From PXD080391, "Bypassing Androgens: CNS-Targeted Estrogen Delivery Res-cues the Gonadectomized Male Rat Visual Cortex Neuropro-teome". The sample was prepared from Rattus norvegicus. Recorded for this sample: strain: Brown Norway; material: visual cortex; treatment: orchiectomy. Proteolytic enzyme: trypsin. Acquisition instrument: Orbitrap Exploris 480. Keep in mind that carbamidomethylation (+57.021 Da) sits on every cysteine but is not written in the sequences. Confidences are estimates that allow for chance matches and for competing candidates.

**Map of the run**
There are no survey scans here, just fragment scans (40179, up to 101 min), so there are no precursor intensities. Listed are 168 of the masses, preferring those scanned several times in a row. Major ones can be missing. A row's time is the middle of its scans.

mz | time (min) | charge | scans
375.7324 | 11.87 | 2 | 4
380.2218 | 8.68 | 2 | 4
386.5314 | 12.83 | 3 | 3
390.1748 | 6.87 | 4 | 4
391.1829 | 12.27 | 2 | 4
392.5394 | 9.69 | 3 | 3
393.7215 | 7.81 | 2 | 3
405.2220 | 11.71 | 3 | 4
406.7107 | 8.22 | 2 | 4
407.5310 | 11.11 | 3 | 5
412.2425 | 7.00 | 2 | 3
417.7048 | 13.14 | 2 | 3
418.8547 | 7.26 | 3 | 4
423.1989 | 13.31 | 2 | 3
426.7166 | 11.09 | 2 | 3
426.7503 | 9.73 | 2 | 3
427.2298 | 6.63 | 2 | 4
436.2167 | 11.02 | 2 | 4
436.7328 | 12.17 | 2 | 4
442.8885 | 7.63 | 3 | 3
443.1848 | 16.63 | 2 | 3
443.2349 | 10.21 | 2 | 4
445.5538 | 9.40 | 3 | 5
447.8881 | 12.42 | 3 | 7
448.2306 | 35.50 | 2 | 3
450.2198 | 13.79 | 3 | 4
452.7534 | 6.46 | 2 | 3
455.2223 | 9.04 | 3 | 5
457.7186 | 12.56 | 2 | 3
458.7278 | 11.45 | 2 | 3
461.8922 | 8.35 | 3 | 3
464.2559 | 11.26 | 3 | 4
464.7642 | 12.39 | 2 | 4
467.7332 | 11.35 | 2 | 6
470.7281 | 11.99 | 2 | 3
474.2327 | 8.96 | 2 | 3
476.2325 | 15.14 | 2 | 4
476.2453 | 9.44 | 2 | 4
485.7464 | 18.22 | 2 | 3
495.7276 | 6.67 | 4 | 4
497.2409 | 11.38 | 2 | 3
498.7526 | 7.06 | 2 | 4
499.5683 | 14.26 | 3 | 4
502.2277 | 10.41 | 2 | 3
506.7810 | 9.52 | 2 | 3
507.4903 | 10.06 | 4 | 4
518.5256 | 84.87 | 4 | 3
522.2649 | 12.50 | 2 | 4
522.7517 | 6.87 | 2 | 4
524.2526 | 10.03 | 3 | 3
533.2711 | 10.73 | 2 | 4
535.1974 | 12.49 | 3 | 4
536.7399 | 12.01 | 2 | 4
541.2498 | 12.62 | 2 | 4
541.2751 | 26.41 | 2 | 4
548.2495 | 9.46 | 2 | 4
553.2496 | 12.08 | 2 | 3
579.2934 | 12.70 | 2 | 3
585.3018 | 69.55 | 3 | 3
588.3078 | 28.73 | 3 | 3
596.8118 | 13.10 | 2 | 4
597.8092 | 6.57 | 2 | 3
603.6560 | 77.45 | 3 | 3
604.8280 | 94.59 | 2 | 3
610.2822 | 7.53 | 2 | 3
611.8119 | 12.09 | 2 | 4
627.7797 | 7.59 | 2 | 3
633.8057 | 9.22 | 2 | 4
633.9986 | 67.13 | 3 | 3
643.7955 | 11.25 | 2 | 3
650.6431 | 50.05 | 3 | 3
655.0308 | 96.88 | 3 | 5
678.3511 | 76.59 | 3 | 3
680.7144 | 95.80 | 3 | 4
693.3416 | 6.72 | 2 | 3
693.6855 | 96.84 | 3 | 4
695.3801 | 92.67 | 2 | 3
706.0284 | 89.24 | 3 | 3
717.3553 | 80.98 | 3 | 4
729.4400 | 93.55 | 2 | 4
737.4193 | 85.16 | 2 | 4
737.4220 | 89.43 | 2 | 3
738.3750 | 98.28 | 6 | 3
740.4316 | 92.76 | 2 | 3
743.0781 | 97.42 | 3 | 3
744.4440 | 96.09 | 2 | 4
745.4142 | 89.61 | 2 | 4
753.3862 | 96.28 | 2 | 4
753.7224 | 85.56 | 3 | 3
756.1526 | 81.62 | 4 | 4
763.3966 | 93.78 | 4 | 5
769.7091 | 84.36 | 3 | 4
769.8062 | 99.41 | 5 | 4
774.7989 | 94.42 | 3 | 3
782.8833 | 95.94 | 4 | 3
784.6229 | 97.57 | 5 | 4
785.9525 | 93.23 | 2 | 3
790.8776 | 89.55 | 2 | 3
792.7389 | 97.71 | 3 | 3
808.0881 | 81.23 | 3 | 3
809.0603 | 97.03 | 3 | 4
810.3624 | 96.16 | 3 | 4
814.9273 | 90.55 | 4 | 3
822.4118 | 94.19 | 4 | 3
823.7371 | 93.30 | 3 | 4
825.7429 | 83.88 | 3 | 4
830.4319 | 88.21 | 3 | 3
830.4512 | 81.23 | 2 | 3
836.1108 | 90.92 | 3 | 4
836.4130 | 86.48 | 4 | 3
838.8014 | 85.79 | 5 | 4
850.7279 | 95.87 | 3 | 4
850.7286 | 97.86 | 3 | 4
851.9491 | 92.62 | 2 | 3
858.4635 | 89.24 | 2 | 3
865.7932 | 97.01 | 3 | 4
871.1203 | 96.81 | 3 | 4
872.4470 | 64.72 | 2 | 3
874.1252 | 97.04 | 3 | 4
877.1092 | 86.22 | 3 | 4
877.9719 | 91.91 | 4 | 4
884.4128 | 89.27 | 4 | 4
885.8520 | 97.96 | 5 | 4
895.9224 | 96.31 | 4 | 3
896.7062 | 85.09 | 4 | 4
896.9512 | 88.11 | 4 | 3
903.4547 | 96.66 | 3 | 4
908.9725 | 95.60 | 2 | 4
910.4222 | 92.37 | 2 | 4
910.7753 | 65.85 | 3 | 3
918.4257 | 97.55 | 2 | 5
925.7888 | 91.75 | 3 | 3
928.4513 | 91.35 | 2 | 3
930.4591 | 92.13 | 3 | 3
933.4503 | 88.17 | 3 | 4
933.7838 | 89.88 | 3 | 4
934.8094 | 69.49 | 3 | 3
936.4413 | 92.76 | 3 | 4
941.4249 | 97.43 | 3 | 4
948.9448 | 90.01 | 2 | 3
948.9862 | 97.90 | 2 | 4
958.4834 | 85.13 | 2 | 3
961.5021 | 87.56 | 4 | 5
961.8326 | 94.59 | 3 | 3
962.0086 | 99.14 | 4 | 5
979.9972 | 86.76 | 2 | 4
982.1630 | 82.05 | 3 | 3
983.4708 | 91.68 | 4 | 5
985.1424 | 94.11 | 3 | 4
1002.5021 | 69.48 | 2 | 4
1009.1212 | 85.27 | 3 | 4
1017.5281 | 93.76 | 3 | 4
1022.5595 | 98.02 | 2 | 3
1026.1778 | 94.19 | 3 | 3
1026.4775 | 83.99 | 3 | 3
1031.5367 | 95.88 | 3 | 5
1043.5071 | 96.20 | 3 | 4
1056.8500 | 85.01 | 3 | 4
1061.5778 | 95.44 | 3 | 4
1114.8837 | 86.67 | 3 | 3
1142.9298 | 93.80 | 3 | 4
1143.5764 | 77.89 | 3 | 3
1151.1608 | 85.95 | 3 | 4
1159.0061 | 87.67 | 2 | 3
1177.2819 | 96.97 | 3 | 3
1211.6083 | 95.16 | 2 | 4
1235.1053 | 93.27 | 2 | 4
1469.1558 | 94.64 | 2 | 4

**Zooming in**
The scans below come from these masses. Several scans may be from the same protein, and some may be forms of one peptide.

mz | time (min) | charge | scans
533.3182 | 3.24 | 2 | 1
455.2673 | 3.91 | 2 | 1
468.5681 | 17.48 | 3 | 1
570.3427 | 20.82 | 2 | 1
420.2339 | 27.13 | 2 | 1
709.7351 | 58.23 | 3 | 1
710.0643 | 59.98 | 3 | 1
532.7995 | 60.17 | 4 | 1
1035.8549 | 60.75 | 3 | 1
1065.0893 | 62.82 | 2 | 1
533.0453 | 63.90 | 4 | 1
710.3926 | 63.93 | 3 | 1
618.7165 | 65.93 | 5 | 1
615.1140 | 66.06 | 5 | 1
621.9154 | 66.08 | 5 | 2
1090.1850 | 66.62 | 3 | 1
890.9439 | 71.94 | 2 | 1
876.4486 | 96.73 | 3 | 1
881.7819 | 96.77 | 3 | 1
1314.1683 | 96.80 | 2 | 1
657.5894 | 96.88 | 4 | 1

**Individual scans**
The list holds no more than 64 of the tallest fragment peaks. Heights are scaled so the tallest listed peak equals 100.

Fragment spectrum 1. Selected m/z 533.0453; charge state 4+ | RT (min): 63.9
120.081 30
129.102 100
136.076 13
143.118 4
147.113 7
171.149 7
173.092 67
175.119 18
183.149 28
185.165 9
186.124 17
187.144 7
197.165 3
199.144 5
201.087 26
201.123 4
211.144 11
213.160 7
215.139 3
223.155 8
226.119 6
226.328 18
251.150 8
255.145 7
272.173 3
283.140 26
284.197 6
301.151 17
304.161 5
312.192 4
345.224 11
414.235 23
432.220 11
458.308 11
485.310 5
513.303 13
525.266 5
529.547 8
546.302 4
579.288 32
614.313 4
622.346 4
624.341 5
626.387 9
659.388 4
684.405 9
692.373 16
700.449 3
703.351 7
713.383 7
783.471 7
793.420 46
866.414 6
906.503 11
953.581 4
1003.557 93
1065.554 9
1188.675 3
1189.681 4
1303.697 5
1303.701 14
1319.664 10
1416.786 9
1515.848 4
Ions assigned: 120.081 is F immonium, 173.092 is a(2), 175.119 is y(1), 183.149 is int PI-CO, 185.165 is int LV-CO, 186.124 is int GK, 187.144 is int IT-CO, 201.087 is b(2), 211.144 is int PI, 213.160 is int LV, 215.139 is int IT, 301.151 is int N(deam)GK, 304.161 is y(2), 312.192 is int PIT, 414.235 is int N(deam)GKL, 432.220 is y(3), 579.288 is y(4), 614.313 is b(6), 692.373 is y(5), 713.383 is b(7), 793.420 is y(6), 906.503 is y(7), 1003.557 is y(8), 1188.675 is y(10), 1189.681 is y(10) isotope
Assignment: AEN(deam)GKLVNNGKPITIFQER
P(correct): 0.80
Also possible: AENGKLVNNGKPITIFQER via the M+1 peak 0.10
From: a variant or close relative of Glyceraldehyde-3-phosphate dehydrogenase (Gapdh, P04797)

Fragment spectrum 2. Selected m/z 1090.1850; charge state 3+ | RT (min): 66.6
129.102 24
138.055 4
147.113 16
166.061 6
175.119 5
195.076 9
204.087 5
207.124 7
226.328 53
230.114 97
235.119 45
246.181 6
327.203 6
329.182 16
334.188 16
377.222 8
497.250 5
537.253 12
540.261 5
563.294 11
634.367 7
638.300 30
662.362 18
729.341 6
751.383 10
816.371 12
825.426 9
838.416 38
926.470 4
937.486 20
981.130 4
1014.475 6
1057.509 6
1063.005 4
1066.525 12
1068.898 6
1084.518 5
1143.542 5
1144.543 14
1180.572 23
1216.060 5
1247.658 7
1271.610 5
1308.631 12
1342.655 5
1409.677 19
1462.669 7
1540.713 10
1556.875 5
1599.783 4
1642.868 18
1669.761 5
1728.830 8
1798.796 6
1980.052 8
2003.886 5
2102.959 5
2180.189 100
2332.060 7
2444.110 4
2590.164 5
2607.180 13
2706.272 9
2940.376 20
Ions assigned: 129.102 is y(1)-H2O, 147.113 is y(1), 207.124 is int PH-CO, 230.114 is b(2), 235.119 is int PH, 246.181 is y(2), 327.203 is int PTK, 329.182 is b(3), 334.188 is int VPH, 377.222 is y(3), 497.250 is int PHVY, 537.253 is y(4), 563.294 is b(5), 634.367 is a(6), 638.300 is y(5), 662.362 is b(6), 729.341 is int PHVYTM, 751.383 is y(6), 825.426 is b(7), 838.416 is y(7), 926.470 is b(8), 937.486 is y(8), 1014.475 is y(17)++, 1057.509 is b(9), 1063.005 is y(18)++, 1066.525 is y(9), 1084.518 is precursor-NH3+++, 1144.543 is b(10), 1180.572 is y(10), 1216.060 is b(21)++, 1308.631 is y(11), 1342.655 is b(12), 1409.677 is y(12), 1540.713 is y(13), 1599.783 is b(14), 1669.761 is y(14), 1728.830 is b(15), 1798.796 is y(15), 2332.060 is b(20), 2444.110 is y(21), 2590.164 is y(22)-NH3, 2607.180 is y(22), 2706.272 is y(23), 2940.376 is y(25)
Assignment: TQVPHVYTMSPTKEEMTQNEVSITCMVK
P(correct): 0.99
Also possible: none
From: Ig gamma-1 chain C region (P20759)

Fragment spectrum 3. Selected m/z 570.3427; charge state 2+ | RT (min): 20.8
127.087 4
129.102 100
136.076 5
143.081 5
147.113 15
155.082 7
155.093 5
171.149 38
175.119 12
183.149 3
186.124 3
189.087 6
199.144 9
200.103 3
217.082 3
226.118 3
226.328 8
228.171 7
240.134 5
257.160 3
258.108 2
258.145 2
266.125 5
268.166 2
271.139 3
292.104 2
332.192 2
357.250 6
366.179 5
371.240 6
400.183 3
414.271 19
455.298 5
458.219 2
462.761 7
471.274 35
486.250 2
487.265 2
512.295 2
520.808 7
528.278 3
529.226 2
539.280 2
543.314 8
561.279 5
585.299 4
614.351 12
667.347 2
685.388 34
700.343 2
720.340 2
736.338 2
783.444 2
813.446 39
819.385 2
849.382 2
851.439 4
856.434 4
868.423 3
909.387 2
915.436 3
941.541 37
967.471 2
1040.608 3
Ions assigned: 127.087 is int GP-CO, 129.102 is y(1)-H2O, 143.081 is int AA, 147.113 is y(1), 155.082 is int GP, 171.149 is a(2), 199.144 is b(2), 200.103 is int QA, 228.171 is int VK, 257.160 is int KQ, 258.108 is int AEG, 268.166 is int GPL, 271.139 is int QAA, 357.250 is y(3), 400.183 is int QAAE, 414.271 is y(4), 455.298 is b(4), 462.761 is y(9)-NH3++, 471.274 is y(9)++, 512.295 is y(10)-NH3++, 520.808 is y(10)++, 543.314 is y(5), 614.351 is y(6), 685.388 is y(7), 813.446 is y(8), 941.541 is y(9), 1040.608 is y(10)
Assignment: VVKQAAEGPLK
P(correct): 0.99
Also possible: none
From: Glyceraldehyde-3-phosphate dehydrogenase (Gapdh, P04797)

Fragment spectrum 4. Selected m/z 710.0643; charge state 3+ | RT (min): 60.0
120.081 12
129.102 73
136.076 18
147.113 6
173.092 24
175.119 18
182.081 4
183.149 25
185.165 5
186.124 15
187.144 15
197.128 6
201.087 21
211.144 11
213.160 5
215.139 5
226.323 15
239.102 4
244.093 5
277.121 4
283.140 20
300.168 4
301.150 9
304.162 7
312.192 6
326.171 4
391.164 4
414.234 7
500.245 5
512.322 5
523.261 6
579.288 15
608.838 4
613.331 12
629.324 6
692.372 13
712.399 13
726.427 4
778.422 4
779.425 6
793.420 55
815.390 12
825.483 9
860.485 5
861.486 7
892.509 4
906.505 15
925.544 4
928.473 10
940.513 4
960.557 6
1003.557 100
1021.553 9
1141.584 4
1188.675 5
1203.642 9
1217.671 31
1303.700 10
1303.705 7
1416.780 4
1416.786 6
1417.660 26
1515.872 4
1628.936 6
Ions assigned: 120.081 is F immonium, 173.092 is a(2), 175.119 is y(1), 183.149 is int PI-CO, 185.165 is int LV-CO, 186.124 is int GK, 187.144 is int IT-CO, 197.128 is int IT-H2O, 201.087 is b(2), 211.144 is int PI, 213.160 is int LV, 215.139 is int IT, 244.093 is int EN, 300.168 is int NGK, 301.150 is int N(deam)GK, 304.162 is y(2), 312.192 is int PIT, 414.234 is int IN(deam)GK, 500.245 is b(5), 579.288 is y(4), 613.331 is b(6), 692.372 is y(5), 712.399 is b(7), 793.420 is y(6), 825.483 is b(8), 906.505 is y(7), 940.513 is b(9), 1003.557 is y(8), 1188.675 is y(10), 1303.700 is y(11), 1416.786 is y(12), 1628.936 is y(14)
Assignment: AENGKLVIN(deam)GKPITIFQER
P(correct): 0.99
Also possible: none
From: Glyceraldehyde-3-phosphate dehydrogenase (Gapdh, P04797)

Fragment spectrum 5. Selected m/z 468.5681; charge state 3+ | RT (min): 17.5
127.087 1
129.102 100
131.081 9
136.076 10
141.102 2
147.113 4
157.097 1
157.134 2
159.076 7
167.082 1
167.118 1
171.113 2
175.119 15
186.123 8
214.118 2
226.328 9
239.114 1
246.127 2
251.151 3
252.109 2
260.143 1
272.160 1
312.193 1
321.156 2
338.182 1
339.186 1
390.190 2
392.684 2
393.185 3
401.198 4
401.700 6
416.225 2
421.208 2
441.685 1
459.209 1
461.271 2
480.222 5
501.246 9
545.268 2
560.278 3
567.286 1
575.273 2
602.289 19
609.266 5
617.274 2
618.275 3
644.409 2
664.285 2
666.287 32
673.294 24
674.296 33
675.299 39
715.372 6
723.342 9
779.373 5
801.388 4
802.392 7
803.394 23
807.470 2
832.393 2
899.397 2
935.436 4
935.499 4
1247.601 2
Ions assigned: 129.102 is a(2), 136.076 is Y immonium, 147.113 is y(1), 157.097 is b(2), 390.190 is b(4)-H2O, 421.208 is int EKY, 461.271 is y(4), 567.286 is y(9)++, 1247.601 is y(10)
Assignment: GVNHEKYDNSLK
P(correct): 0.90
Also possible: none
From: Glyceraldehyde-3-phosphate dehydrogenase (Gapdh, P04797)
Apparently also in the isolation window: SAIGEGM(ox)TR (2+, m/z 469.22): 159.076 is b(2), 175.119 is y(1), 272.160 is b(3), 480.222 is y(4), 609.266 is y(5), 666.287 is y(6), 779.373 is y(7)

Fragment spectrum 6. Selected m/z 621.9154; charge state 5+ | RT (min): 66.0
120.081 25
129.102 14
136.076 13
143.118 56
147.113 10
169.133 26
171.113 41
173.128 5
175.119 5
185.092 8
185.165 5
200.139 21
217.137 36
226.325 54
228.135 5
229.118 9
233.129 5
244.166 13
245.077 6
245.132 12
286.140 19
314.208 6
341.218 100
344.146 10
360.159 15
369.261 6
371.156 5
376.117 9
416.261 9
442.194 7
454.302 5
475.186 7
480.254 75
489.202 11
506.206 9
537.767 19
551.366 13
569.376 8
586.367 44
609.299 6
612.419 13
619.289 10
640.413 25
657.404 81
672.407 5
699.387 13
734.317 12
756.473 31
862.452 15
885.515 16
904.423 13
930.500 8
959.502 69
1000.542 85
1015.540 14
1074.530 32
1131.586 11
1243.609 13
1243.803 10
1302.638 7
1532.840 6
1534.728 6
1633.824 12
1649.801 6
Ions assigned: 120.081 is b(2)-NH3++, 129.102 is y(1)-H2O, 136.076 is Y immonium, 147.113 is y(1), 369.261 is b(3), 551.366 is b(5)-H2O, 569.376 is b(5), 612.419 is a(6), 640.413 is b(6), 1534.728 is y(13)
Assignment: RVIISAPSADAPM(ox)FVMGVNHEKYDNSLK
P(correct): 0.45
Also possible: RVIISAPSADAPMFVM(ox)GVNHEKYDNSLK 0.10; anything else 0.45
From: Glyceraldehyde-3-phosphate dehydrogenase (Gapdh, P04797), if the peptide is right
Apparently also in the isolation window: GLDPYNMLPPK (2+, m/z 622.82): 171.113 is b(2), 244.166 is y(2), 286.140 is b(3), 341.218 is y(3), 454.302 is y(4), 699.387 is y(6), 862.452 is y(7), 904.423 is b(8), 959.502 is y(8), 1074.530 is y(9)

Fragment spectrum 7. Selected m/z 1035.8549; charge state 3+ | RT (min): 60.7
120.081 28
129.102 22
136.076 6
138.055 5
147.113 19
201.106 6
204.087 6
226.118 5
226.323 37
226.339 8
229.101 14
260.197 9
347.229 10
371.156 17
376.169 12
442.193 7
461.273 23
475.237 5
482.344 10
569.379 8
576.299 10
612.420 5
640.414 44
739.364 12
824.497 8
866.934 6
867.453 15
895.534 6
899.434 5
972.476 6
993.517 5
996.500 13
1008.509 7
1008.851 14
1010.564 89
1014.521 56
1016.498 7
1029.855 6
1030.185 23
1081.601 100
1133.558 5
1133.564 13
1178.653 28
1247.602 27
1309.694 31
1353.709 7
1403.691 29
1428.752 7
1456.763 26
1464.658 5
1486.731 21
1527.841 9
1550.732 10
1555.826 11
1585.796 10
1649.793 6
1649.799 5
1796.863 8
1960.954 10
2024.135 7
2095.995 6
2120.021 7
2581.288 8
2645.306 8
Against scan 5, the neutral mass is about 1701.86 Da heavier. Recurring here: that scan's y(1), y(4) and y(10).
Ions assigned: 120.081 is b(2)-NH3++, 129.102 is y(1)-H2O, 136.076 is Y immonium, 147.113 is y(1), 201.106 is int PM-CO, 229.101 is int PM, 260.197 is y(2), 347.229 is y(3), 371.156 is int PSAD, 376.169 is int PMF, 442.193 is int PSADA, 461.273 is y(4), 475.237 is int PMFV, 482.344 is b(4), 569.379 is b(5), 576.299 is y(5), 612.420 is a(6), 640.414 is b(6), 739.364 is y(6), 824.497 is b(8), 867.453 is y(7), 895.534 is b(9), 996.500 is y(8), 1010.564 is b(10), 1014.521 is precursor-CH4SO+++, 1029.855 is precursor-H2O+++, 1030.185 is precursor-NH3+++, 1081.601 is b(11), 1133.558 is y(9), 1178.653 is b(12), 1247.602 is y(10), 1309.694 is b(13), 1403.691 is y(12), 1456.763 is b(14), 1486.731 is y(13)-CH4SO, 1527.841 is a(15), 1550.732 is y(13), 1555.826 is b(15), 1585.796 is y(14)-CH4SO, 1649.793 is y(14), 1796.863 is y(15), 1960.954 is y(17)-CH4SO, 2095.995 is y(18), 2581.288 is b(24)-CH4SO, 2645.306 is b(24)
Assignment: RVIISAPSADAPMFVM(ox)GVNHEKYDNSLK
P(correct): 0.99
Also possible: none
From: Glyceraldehyde-3-phosphate dehydrogenase (Gapdh, P04797)

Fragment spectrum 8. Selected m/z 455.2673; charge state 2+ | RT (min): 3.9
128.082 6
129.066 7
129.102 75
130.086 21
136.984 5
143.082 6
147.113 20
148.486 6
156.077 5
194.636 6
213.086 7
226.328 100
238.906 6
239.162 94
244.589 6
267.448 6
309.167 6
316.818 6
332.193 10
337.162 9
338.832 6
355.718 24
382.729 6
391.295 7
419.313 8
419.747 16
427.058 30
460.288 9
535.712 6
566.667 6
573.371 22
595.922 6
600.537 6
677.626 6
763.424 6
Ions assigned: 129.066 is b(2), 129.102 is y(1)-H2O, 130.086 is y(1)-NH3, 147.113 is y(1), 309.167 is a(4), 332.193 is y(4), 337.162 is b(4), 355.718 is y(7)++, 382.729 is y(8)-NH3++, 419.747 is y(9)++, 460.288 is y(5), 573.371 is y(6), 763.424 is b(9)
Assignment: AGAHLKGGAK
P(correct): 0.99
Also possible: none
From: Glyceraldehyde-3-phosphate dehydrogenase (Gapdh, P04797)

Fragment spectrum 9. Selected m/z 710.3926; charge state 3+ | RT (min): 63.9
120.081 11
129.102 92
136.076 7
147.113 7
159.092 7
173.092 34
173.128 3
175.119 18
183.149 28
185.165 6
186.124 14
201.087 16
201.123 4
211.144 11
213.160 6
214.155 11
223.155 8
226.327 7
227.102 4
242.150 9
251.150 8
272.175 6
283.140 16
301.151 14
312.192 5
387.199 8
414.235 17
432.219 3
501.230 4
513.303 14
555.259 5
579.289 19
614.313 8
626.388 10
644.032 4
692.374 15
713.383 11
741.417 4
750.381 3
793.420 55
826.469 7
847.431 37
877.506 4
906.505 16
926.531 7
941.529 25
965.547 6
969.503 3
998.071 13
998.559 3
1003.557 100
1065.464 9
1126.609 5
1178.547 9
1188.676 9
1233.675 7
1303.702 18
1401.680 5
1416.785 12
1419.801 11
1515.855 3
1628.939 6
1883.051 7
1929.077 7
Ions assigned: 120.081 is F immonium, 173.092 is a(2), 175.119 is y(1), 183.149 is int PI-CO, 185.165 is int LV-CO, 186.124 is int GK, 201.087 is b(2), 211.144 is int PI, 213.160 is int LV, 301.151 is int N(deam)GK, 312.192 is int PIT, 414.235 is int N(deam)GKL, 432.219 is y(3), 501.230 is b(5), 579.289 is y(4), 614.313 is b(6), 692.374 is y(5), 713.383 is b(7), 793.420 is y(6), 906.505 is y(7), 969.503 is b(18)-NH3++, 1003.557 is y(8), 1188.676 is y(10)
Assignment: AEN(deam)GKLVNNGKPITIFQER
P(correct): 0.90
Also possible: none
From: a variant or close relative of Glyceraldehyde-3-phosphate dehydrogenase (Gapdh, P04797)

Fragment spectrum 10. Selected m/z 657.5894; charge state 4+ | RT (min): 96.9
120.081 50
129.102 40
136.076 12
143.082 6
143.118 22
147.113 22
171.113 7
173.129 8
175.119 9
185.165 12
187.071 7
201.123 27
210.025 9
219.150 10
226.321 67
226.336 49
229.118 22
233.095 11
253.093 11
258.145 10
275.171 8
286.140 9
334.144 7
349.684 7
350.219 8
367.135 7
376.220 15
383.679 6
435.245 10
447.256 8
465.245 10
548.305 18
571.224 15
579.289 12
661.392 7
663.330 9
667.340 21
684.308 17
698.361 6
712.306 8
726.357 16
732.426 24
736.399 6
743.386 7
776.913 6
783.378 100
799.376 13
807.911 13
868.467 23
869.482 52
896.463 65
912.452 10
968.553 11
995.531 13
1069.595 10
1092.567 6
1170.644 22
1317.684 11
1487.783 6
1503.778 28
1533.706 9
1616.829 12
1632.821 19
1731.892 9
Ions assigned: 120.081 is F immonium, 129.102 is y(1)-H2O, 143.118 is int GI-CO, 147.113 is y(1), 171.113 is int GI, 173.129 is int TV-CO, 185.165 is a(2), 187.071 is int EG, 201.123 is int TV, 233.095 is int MT, 253.093 is int HD, 258.145 is y(2)-NH3, 275.171 is y(2), 334.144 is int MTT, 350.219 is b(3), 367.135 is int HDN, 376.220 is y(3), 383.679 is b(7)-NH3++, 435.245 is y(8)++, 447.256 is y(4), 465.245 is b(4), 548.305 is y(5), 579.289 is b(5), 661.392 is y(6), 698.361 is a(6), 726.357 is b(6), 732.426 is y(7), 736.399 is y(14)++, 783.378 is b(7), 868.467 is a(8), 869.482 is y(8), 896.463 is b(8), 968.553 is y(9), 1069.595 is y(10), 1170.644 is y(11), 1731.892 is y(16)
Assignment: VIHDNFGIMEGLMTTVHAITATQK
P(correct): 0.99
Also possible: none
From: a variant or close relative of Glyceraldehyde-3-phosphate dehydrogenase (Gapdh, P04797)

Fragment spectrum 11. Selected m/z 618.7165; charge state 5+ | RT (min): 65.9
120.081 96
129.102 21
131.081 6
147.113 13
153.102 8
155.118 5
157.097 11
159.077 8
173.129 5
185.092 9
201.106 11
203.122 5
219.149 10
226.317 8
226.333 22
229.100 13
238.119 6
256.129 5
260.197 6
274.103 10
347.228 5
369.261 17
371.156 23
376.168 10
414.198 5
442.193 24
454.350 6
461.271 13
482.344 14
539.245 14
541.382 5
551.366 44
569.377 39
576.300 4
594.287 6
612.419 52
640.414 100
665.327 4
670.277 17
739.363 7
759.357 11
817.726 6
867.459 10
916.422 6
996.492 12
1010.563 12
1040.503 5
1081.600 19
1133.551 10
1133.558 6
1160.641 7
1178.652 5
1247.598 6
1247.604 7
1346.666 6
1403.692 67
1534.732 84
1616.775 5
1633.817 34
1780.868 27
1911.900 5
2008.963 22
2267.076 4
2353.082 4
Relative to scan 7, this peptide measures about 16.00 Da lighter. Recurring here: scan 7's y(4), y(5), y(6), y(7), y(8), y(9), y(10) and y(12). Shifted by that mass: that scan's y(13) to 1534.732, y(15) to 1780.868.
Ions assigned: 120.081 is b(2)-NH3++, 129.102 is y(1)-H2O, 131.081 is int SA-CO, 147.113 is y(1), 157.097 is int GV, 159.077 is int SA, 185.092 is int PS, 201.106 is int PM-CO, 229.100 is int PM, 238.119 is int SAP-H2O, 256.129 is int SAP, 260.197 is y(2), 274.103 is int SAD, 347.228 is y(3), 369.261 is b(3), 371.156 is int PSAD, 376.168 is int PMF, 442.193 is int PSADA, 454.350 is a(4), 461.271 is y(4), 482.344 is b(4), 539.245 is int PSADAP, 541.382 is a(5), 551.366 is b(5)-H2O, 569.377 is b(5), 576.300 is y(5), 612.419 is a(6), 640.414 is b(6), 665.327 is y(11)-NH3++, 739.363 is y(6), 759.357 is y(13)-NH3++, 867.459 is y(7), 996.492 is y(8), 1010.563 is b(10), 1040.503 is y(18)++, 1081.600 is b(11), 1133.558 is y(9), 1160.641 is b(12)-H2O, 1178.652 is b(12), 1247.604 is y(10), 1346.666 is y(11), 1403.692 is y(12), 1534.732 is y(13), 1616.775 is y(14)-NH3, 1780.868 is y(15), 1911.900 is y(16), 2008.963 is y(17), 2353.082 is y(21)
Assignment: RVIISAPSADAPMFVMGVNHEKYDNSLK
P(correct): 0.99
Also possible: none
From: Glyceraldehyde-3-phosphate dehydrogenase (Gapdh, P04797)

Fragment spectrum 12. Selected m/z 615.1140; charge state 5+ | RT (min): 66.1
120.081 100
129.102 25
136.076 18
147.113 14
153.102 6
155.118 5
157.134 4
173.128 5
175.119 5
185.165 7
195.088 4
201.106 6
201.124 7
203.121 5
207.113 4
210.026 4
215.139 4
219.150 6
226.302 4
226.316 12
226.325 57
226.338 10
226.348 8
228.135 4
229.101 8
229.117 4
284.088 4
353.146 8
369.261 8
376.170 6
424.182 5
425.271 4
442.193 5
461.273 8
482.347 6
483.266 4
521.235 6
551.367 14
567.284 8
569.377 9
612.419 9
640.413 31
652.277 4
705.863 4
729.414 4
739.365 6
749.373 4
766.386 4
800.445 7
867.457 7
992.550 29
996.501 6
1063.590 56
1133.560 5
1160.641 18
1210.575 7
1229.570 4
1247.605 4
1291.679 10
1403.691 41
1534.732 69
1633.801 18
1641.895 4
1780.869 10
Against scan 11, this peptide measures about 18.01 Da lighter. Shared peaks include scan 11's y(6), y(7), y(8), y(9), y(10), y(12), y(13) and y(15). Moved by the same mass: that scan's b(10) to 992.550, b(11) to 1063.590, b(12) to 1160.641.
Ions assigned: 120.081 is b(2)-NH3++, 129.102 is y(1)-H2O, 136.076 is Y immonium, 147.113 is y(1), 173.128 is int IS-CO, 201.106 is int PM-CO, 201.124 is int IS, 229.101 is int PM, 353.146 is int PS(-h2o)AD, 369.261 is b(3), 376.170 is int PMF, 424.182 is int PS(-h2o)ADA, 461.273 is y(4), 482.347 is b(4), 521.235 is int KYDN, 551.367 is b(5)-H2O, 567.284 is y(9)++, 569.377 is b(5), 612.419 is a(6), 640.413 is b(6), 739.365 is y(6), 867.457 is y(7), 992.550 is b(10), 996.501 is y(8), 1063.590 is b(11), 1133.560 is y(9), 1160.641 is b(12), 1247.605 is y(10), 1291.679 is b(13), 1403.691 is y(12), 1534.732 is y(13), 1633.801 is y(14), 1780.869 is y(15)
Assignment: RVIISAPS(-h2o)ADAPMFVMGVNHEKYDNSLK
P(correct): 0.70
Also possible: RVIISAPSAD(-h2o)APMFVMGVNHEKYDNSLK 0.20; anything else 0.10
From: Glyceraldehyde-3-phosphate dehydrogenase (Gapdh, P04797)

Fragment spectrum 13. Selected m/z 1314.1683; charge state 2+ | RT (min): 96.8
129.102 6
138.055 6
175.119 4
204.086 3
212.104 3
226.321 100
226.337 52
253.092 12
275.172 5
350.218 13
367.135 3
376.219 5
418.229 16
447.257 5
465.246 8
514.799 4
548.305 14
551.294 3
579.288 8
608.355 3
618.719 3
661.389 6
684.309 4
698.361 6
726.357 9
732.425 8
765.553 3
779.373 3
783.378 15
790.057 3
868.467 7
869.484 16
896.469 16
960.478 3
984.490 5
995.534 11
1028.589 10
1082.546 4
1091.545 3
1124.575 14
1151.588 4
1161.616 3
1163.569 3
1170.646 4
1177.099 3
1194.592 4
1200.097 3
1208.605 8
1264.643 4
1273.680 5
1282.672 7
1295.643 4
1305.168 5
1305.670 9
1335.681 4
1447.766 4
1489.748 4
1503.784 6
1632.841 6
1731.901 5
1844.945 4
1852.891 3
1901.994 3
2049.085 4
Same neutral mass as scan 10, at another charge and at about the same time. The peaks in common include that scan's y(3), y(4), y(5), y(6), y(7), y(8), y(11) and y(16).
Ions assigned: 129.102 is y(1)-H2O, 275.172 is y(2), 350.218 is b(3), 367.135 is int HDN, 376.219 is y(3), 447.257 is y(4), 465.246 is b(4), 548.305 is y(5), 551.294 is a(5), 579.288 is b(5), 661.389 is y(6), 698.361 is a(6), 726.357 is b(6), 732.425 is y(7), 783.378 is b(7), 868.467 is a(8), 869.484 is y(8), 896.469 is b(8), 1082.546 is b(20)-NH3++, 1170.646 is y(11), 1177.099 is b(22)++, 1264.643 is y(23)++, 1305.168 is precursor-H2O++, 1305.670 is precursor-NH3++, 1731.901 is y(16), 1844.945 is y(17), 1901.994 is y(18)
Assignment: VIHDNFGIMEGLMTTVHAITATQK
P(correct): 0.99
Also possible: none
From: a variant or close relative of Glyceraldehyde-3-phosphate dehydrogenase (Gapdh, P04797)

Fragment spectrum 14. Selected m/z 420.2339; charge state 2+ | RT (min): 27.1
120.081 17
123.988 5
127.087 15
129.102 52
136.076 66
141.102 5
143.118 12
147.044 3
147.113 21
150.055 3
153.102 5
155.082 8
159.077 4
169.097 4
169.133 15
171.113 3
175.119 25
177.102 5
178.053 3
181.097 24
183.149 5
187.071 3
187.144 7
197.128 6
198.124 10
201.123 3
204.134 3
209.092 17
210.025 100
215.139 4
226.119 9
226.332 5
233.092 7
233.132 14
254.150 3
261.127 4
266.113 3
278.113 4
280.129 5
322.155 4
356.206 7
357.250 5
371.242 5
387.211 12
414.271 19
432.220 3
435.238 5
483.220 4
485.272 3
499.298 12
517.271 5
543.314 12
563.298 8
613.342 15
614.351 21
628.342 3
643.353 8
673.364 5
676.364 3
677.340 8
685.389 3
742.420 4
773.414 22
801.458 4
Ions assigned: 129.102 is y(1)-H2O, 147.113 is y(1), 198.124 is a(2), 209.092 is b(2)-NH3, 226.119 is b(2), 280.129 is b(3)-NH3, 356.206 is y(7)++, 357.250 is y(3), 414.271 is y(4), 483.220 is b(5), 543.314 is y(5), 614.351 is y(6)
Assignment: QPAEGPLK
P(correct): 0.65
Also possible: QAPEGPLK 0.05; anything else 0.30

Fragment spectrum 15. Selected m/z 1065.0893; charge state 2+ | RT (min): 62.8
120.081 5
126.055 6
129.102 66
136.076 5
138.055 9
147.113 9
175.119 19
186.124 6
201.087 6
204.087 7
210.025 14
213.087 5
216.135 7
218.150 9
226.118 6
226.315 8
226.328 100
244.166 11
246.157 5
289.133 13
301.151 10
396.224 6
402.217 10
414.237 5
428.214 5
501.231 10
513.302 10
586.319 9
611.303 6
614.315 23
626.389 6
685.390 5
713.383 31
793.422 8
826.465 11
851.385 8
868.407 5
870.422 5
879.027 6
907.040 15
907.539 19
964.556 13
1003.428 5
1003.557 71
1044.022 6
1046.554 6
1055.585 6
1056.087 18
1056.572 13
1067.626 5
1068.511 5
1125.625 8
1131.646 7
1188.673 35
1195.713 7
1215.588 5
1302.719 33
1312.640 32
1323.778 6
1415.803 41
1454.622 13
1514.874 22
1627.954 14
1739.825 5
Same neutral mass as scan 9, in a different charge state. Shared peaks include scan 9's b(2), b(5), b(6), b(7), y(1), y(6), y(8) and y(10).
Ions assigned: 120.081 is F immonium, 175.119 is y(1), 201.087 is b(2), 301.151 is int N(deam)GK, 414.237 is int N(deam)GKL, 501.231 is b(5), 586.319 is a(6), 614.315 is b(6), 685.390 is a(7), 713.383 is b(7), 793.422 is y(6), 1003.557 is y(8), 1131.646 is y(9), 1188.673 is y(10), 1302.719 is y(11)
Assignment: AEN(deam)GKLVNNGKPITIFQER
P(correct): 0.80
Also possible: anything else 0.20
From: a variant or close relative of Glyceraldehyde-3-phosphate dehydrogenase (Gapdh, P04797), if the peptide is right

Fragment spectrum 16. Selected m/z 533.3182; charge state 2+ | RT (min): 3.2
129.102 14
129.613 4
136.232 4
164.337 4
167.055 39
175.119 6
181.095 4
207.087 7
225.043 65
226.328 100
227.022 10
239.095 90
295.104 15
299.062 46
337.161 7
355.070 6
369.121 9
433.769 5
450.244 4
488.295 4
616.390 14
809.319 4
Against scan 8, the neutral mass is about 156.10 Da heavier. Shared peaks include scan 8's b(4). Moved by the same mass, divided by the ion's charge: that scan's y(4) to 488.295 (y(5) here), y(5) to 616.390 (y(6) here), y(7)++ to 433.769 (y(8)++ here).
Ions assigned: 175.119 is y(1), 337.161 is b(4), 433.769 is y(8)++, 450.244 is b(5), 488.295 is y(5), 616.390 is y(6)
Assignment: AGAHLKGGAKR
P(correct): 0.90
Also possible: none
From: Glyceraldehyde-3-phosphate dehydrogenase (Gapdh, P04797)

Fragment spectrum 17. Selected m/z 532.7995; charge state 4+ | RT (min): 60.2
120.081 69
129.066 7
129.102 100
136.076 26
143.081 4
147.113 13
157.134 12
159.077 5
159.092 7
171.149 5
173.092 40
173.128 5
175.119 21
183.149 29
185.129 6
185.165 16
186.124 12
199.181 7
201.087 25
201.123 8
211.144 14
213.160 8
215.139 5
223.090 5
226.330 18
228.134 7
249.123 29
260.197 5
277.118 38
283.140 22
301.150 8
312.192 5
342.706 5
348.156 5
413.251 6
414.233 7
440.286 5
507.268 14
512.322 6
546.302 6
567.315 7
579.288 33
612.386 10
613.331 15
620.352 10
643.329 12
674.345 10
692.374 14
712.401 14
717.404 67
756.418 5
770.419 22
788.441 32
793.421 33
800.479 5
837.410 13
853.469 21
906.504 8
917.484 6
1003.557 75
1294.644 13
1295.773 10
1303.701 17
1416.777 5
Same neutral mass as scan 4, in a different charge state and at about the same time. Recurring here: that scan's y(1), y(4), y(5), y(6), y(7), y(8), y(11) and y(12).
Ions assigned: 120.081 is F immonium, 173.092 is a(2), 175.119 is y(1), 201.087 is b(2), 301.150 is int N(deam)GK, 312.192 is int PIT, 413.251 is int NGKL, 414.233 is int IN(deam)GK, 440.286 is int KPIT, 579.288 is y(4), 613.331 is b(6), 692.374 is y(5), 712.401 is b(7), 793.421 is y(6), 906.504 is y(7), 1003.557 is y(8), 1303.701 is y(11), 1416.777 is y(12)
Assignment: AENGKLVIN(deam)GKPITIFQER
P(correct): 0.95
Also possible: none
From: Glyceraldehyde-3-phosphate dehydrogenase (Gapdh, P04797)

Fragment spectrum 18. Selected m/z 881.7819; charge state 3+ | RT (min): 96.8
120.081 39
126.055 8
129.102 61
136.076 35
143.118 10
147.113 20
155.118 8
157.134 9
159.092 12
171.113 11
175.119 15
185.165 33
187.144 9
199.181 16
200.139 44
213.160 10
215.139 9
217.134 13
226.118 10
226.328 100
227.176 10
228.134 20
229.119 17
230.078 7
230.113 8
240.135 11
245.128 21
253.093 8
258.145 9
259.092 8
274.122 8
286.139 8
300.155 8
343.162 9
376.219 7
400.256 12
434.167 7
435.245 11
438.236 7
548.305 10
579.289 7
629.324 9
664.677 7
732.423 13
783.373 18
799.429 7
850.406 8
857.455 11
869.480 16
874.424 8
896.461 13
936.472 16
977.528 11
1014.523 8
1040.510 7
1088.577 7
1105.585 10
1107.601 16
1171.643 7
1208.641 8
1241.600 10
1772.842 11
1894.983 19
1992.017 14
Relative to scan 10, this peptide measures about 16.00 Da heavier. Recurring here: that scan's b(7), b(8), y(1), y(3), y(5), y(7), y(8) and y(8)++.
Ions assigned: 120.081 is F immonium, 129.102 is y(1)-H2O, 147.113 is y(1), 185.165 is a(2), 213.160 is b(2), 258.145 is y(2)-NH3, 300.155 is int EGL, 376.219 is y(3), 434.167 is int DNFG, 435.245 is y(8)++, 548.305 is y(5), 579.289 is b(5), 732.423 is y(7), 783.373 is b(7), 869.480 is y(8), 874.424 is y(16)++, 896.461 is b(8)
Assignment: VIHDNFGIMEGLM(ox)TTVHAITATQK
P(correct): 0.65
Also possible: VIHDNFGIM(ox)EGLMTTVHAITATQK 0.25
From: a variant or close relative of Glyceraldehyde-3-phosphate dehydrogenase (Gapdh, P04797)

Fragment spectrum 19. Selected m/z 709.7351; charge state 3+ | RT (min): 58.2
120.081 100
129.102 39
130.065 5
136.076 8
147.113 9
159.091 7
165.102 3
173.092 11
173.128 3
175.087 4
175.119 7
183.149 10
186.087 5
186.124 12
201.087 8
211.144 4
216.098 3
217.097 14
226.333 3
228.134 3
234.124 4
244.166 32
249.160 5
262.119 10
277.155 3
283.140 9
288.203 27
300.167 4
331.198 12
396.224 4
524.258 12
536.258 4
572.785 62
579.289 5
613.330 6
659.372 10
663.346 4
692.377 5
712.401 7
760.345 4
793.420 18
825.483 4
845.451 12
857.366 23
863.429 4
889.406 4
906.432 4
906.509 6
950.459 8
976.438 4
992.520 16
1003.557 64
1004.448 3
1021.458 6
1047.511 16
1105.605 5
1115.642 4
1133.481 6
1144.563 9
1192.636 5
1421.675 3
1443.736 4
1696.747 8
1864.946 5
Relative to scan 17, the neutral mass is about 0.99 Da lighter. Shared peaks include scan 17's b(6), b(7), y(1), y(4), y(5), y(6), y(7) and y(8).
Ions assigned: 120.081 is F immonium, 173.092 is a(2), 175.119 is y(1), 201.087 is b(2), 300.167 is int NGK, 579.289 is y(4), 613.330 is b(6), 692.377 is y(5), 712.401 is b(7), 793.420 is y(6), 825.483 is b(8), 906.509 is y(7), 1003.557 is y(8)
Assignment: AENGKLVINGKPITIFQER
P(correct): 0.99
Also possible: none
From: Glyceraldehyde-3-phosphate dehydrogenase (Gapdh, P04797)
Apparently also in the isolation window: FNGGGHINHSIFWTNLSPK (3+, m/z 709.36): 147.113 is y(1), 244.166 is y(2), 262.119 is b(2), 331.198 is y(3), 659.372 is y(6), 845.451 is y(7), 992.520 is y(8), 1021.458 is b(10), 1105.605 is y(9), 1192.636 is y(10), 1443.736 is y(12), 1864.946 is y(17)

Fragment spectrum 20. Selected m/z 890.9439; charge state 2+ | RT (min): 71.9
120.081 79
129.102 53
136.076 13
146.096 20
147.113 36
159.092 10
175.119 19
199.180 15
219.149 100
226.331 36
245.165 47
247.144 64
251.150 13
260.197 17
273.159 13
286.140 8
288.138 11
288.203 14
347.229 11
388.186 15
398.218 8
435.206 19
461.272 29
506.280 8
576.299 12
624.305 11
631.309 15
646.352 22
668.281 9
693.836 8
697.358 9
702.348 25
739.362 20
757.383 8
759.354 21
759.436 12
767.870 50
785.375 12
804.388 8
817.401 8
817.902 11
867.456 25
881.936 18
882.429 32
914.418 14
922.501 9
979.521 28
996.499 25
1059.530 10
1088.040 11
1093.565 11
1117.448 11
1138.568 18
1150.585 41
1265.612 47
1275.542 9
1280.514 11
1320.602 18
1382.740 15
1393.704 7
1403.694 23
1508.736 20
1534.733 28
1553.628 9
Compared with scan 11, the neutral mass is about 1308.67 Da lighter. The peaks in common include that scan's y(3), y(4), y(5), y(6), y(7), y(8), y(12) and y(13).
Ions assigned: 120.081 is F immonium, 129.102 is y(1)-H2O, 136.076 is Y immonium, 147.113 is y(1), 219.149 is a(2), 247.144 is b(2), 260.197 is y(2), 288.138 is int VMG, 347.229 is y(3), 435.206 is b(4), 461.272 is y(4), 576.299 is y(5), 624.305 is y(10)++, 693.836 is y(12)-NH3++, 702.348 is y(12)++, 739.362 is y(6), 757.383 is a(7), 759.354 is y(13)-NH3++, 767.870 is y(13)++, 785.375 is b(7), 817.401 is y(14)++, 817.902 is y(14)++ isotope, 867.456 is y(7), 881.936 is precursor-H2O++, 882.429 is precursor-NH3++, 914.418 is b(8), 996.499 is y(8), 1320.602 is b(11), 1403.694 is y(12), 1534.733 is y(13)
Assignment: FVMGVNHEKYDNSLK
P(correct): 0.90
Also possible: none
From: Glyceraldehyde-3-phosphate dehydrogenase (Gapdh, P04797)

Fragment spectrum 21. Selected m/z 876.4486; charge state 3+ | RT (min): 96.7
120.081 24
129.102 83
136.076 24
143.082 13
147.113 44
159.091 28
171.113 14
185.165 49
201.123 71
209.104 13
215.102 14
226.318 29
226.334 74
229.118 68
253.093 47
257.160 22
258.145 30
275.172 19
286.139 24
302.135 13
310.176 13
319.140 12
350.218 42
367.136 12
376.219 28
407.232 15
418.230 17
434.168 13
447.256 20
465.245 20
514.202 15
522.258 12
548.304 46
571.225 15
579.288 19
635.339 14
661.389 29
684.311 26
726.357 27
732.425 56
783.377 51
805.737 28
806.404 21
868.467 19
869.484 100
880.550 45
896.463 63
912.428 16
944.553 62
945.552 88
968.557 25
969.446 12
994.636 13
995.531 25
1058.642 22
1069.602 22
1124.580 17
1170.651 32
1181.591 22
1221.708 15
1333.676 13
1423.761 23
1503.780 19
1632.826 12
The same neutral mass as scan 13, at another charge and at about the same time. Shared peaks include scan 13's y(2), y(3), y(4), y(5), y(6), y(7), y(8) and y(11).
Ions assigned: 120.081 is F immonium, 129.102 is y(1)-H2O, 147.113 is y(1), 185.165 is a(2), 257.160 is y(2)-H2O, 258.145 is y(2)-NH3, 275.172 is y(2), 319.140 is int NFG, 350.218 is b(3), 367.136 is int HDN, 376.219 is y(3), 434.168 is int DNFG, 447.256 is y(4), 465.245 is b(4), 514.202 is int HDNF, 548.304 is y(5), 579.288 is b(5), 661.389 is y(6), 726.357 is b(6), 732.425 is y(7), 783.377 is b(7), 805.737 is y(22)+++, 868.467 is a(8), 869.484 is y(8), 896.463 is b(8), 968.557 is y(9), 1069.602 is y(10), 1170.651 is y(11)
Assignment: VIHDNFGIMEGLMTTVHAITATQK
P(correct): 0.99
Also possible: none
From: a variant or close relative of Glyceraldehyde-3-phosphate dehydrogenase (Gapdh, P04797)
Apparently also in the isolation window: EVVDSYLPVILDM(ox)IK (2+, m/z 875.47): 229.118 is b(2), 407.232 is y(3), 522.258 is y(4), 635.339 is y(5), 944.553 is y(8)

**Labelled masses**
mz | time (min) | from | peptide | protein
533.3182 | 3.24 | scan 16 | AGAHLKGGAKR | Gapdh
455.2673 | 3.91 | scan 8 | AGAHLKGGAK | Gapdh
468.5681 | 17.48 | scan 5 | GVNHEKYDNSLK | Gapdh
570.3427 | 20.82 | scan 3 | VVKQAAEGPLK | Gapdh
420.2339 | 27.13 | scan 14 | QPAEGPLK (uncertain) | -
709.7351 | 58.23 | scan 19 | AENGKLVINGKPITIFQER | Gapdh
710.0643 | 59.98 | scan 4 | AENGKLVIN(deam)GKPITIFQER | Gapdh
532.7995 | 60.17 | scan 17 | AENGKLVIN(deam)GKPITIFQER | Gapdh
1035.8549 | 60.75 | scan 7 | RVIISAPSADAPMFVM(ox)GVNHEKYDNSLK | Gapdh
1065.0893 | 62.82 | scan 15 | AEN(deam)GKLVNNGKPITIFQER (uncertain) | a variant or close relative of Gapdh, if the peptide is right
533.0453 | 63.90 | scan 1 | AEN(deam)GKLVNNGKPITIFQER (uncertain) | a variant or close relative of Gapdh
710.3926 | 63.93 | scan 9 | AEN(deam)GKLVNNGKPITIFQER | a variant or close relative of Gapdh
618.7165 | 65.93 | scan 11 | RVIISAPSADAPMFVMGVNHEKYDNSLK | Gapdh
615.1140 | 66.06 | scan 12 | RVIISAPS(-h2o)ADAPMFVMGVNHEKYDNSLK (site uncertain) | Gapdh
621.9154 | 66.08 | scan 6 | RVIISAPSADAPM(ox)FVMGVNHEKYDNSLK (only a guess) | Gapdh, if the peptide is right
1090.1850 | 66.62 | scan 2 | TQVPHVYTMSPTKEEMTQNEVSITCMVK | Ig gamma-1 chain C region (P20759)
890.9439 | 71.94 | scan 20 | FVMGVNHEKYDNSLK | Gapdh
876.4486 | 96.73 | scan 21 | VIHDNFGIMEGLMTTVHAITATQK | a variant or close relative of Gapdh
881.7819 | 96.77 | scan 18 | VIHDNFGIMEGLM(ox)TTVHAITATQK (site uncertain) | a variant or close relative of Gapdh
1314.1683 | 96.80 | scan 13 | VIHDNFGIMEGLMTTVHAITATQK | a variant or close relative of Gapdh
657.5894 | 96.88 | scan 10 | VIHDNFGIMEGLMTTVHAITATQK | a variant or close relative of Gapdh

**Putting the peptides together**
- Scans 1, 3, 4, 5, 7, 8, 9, 10, 11, 12, 13, 16, 17, 18, 19, 20 and 21: 9 peptides of Glyceraldehyde-3-phosphate dehydrogenase (Gapdh, P04797) or of its close relatives. Scans 6 and 15 may belong here too.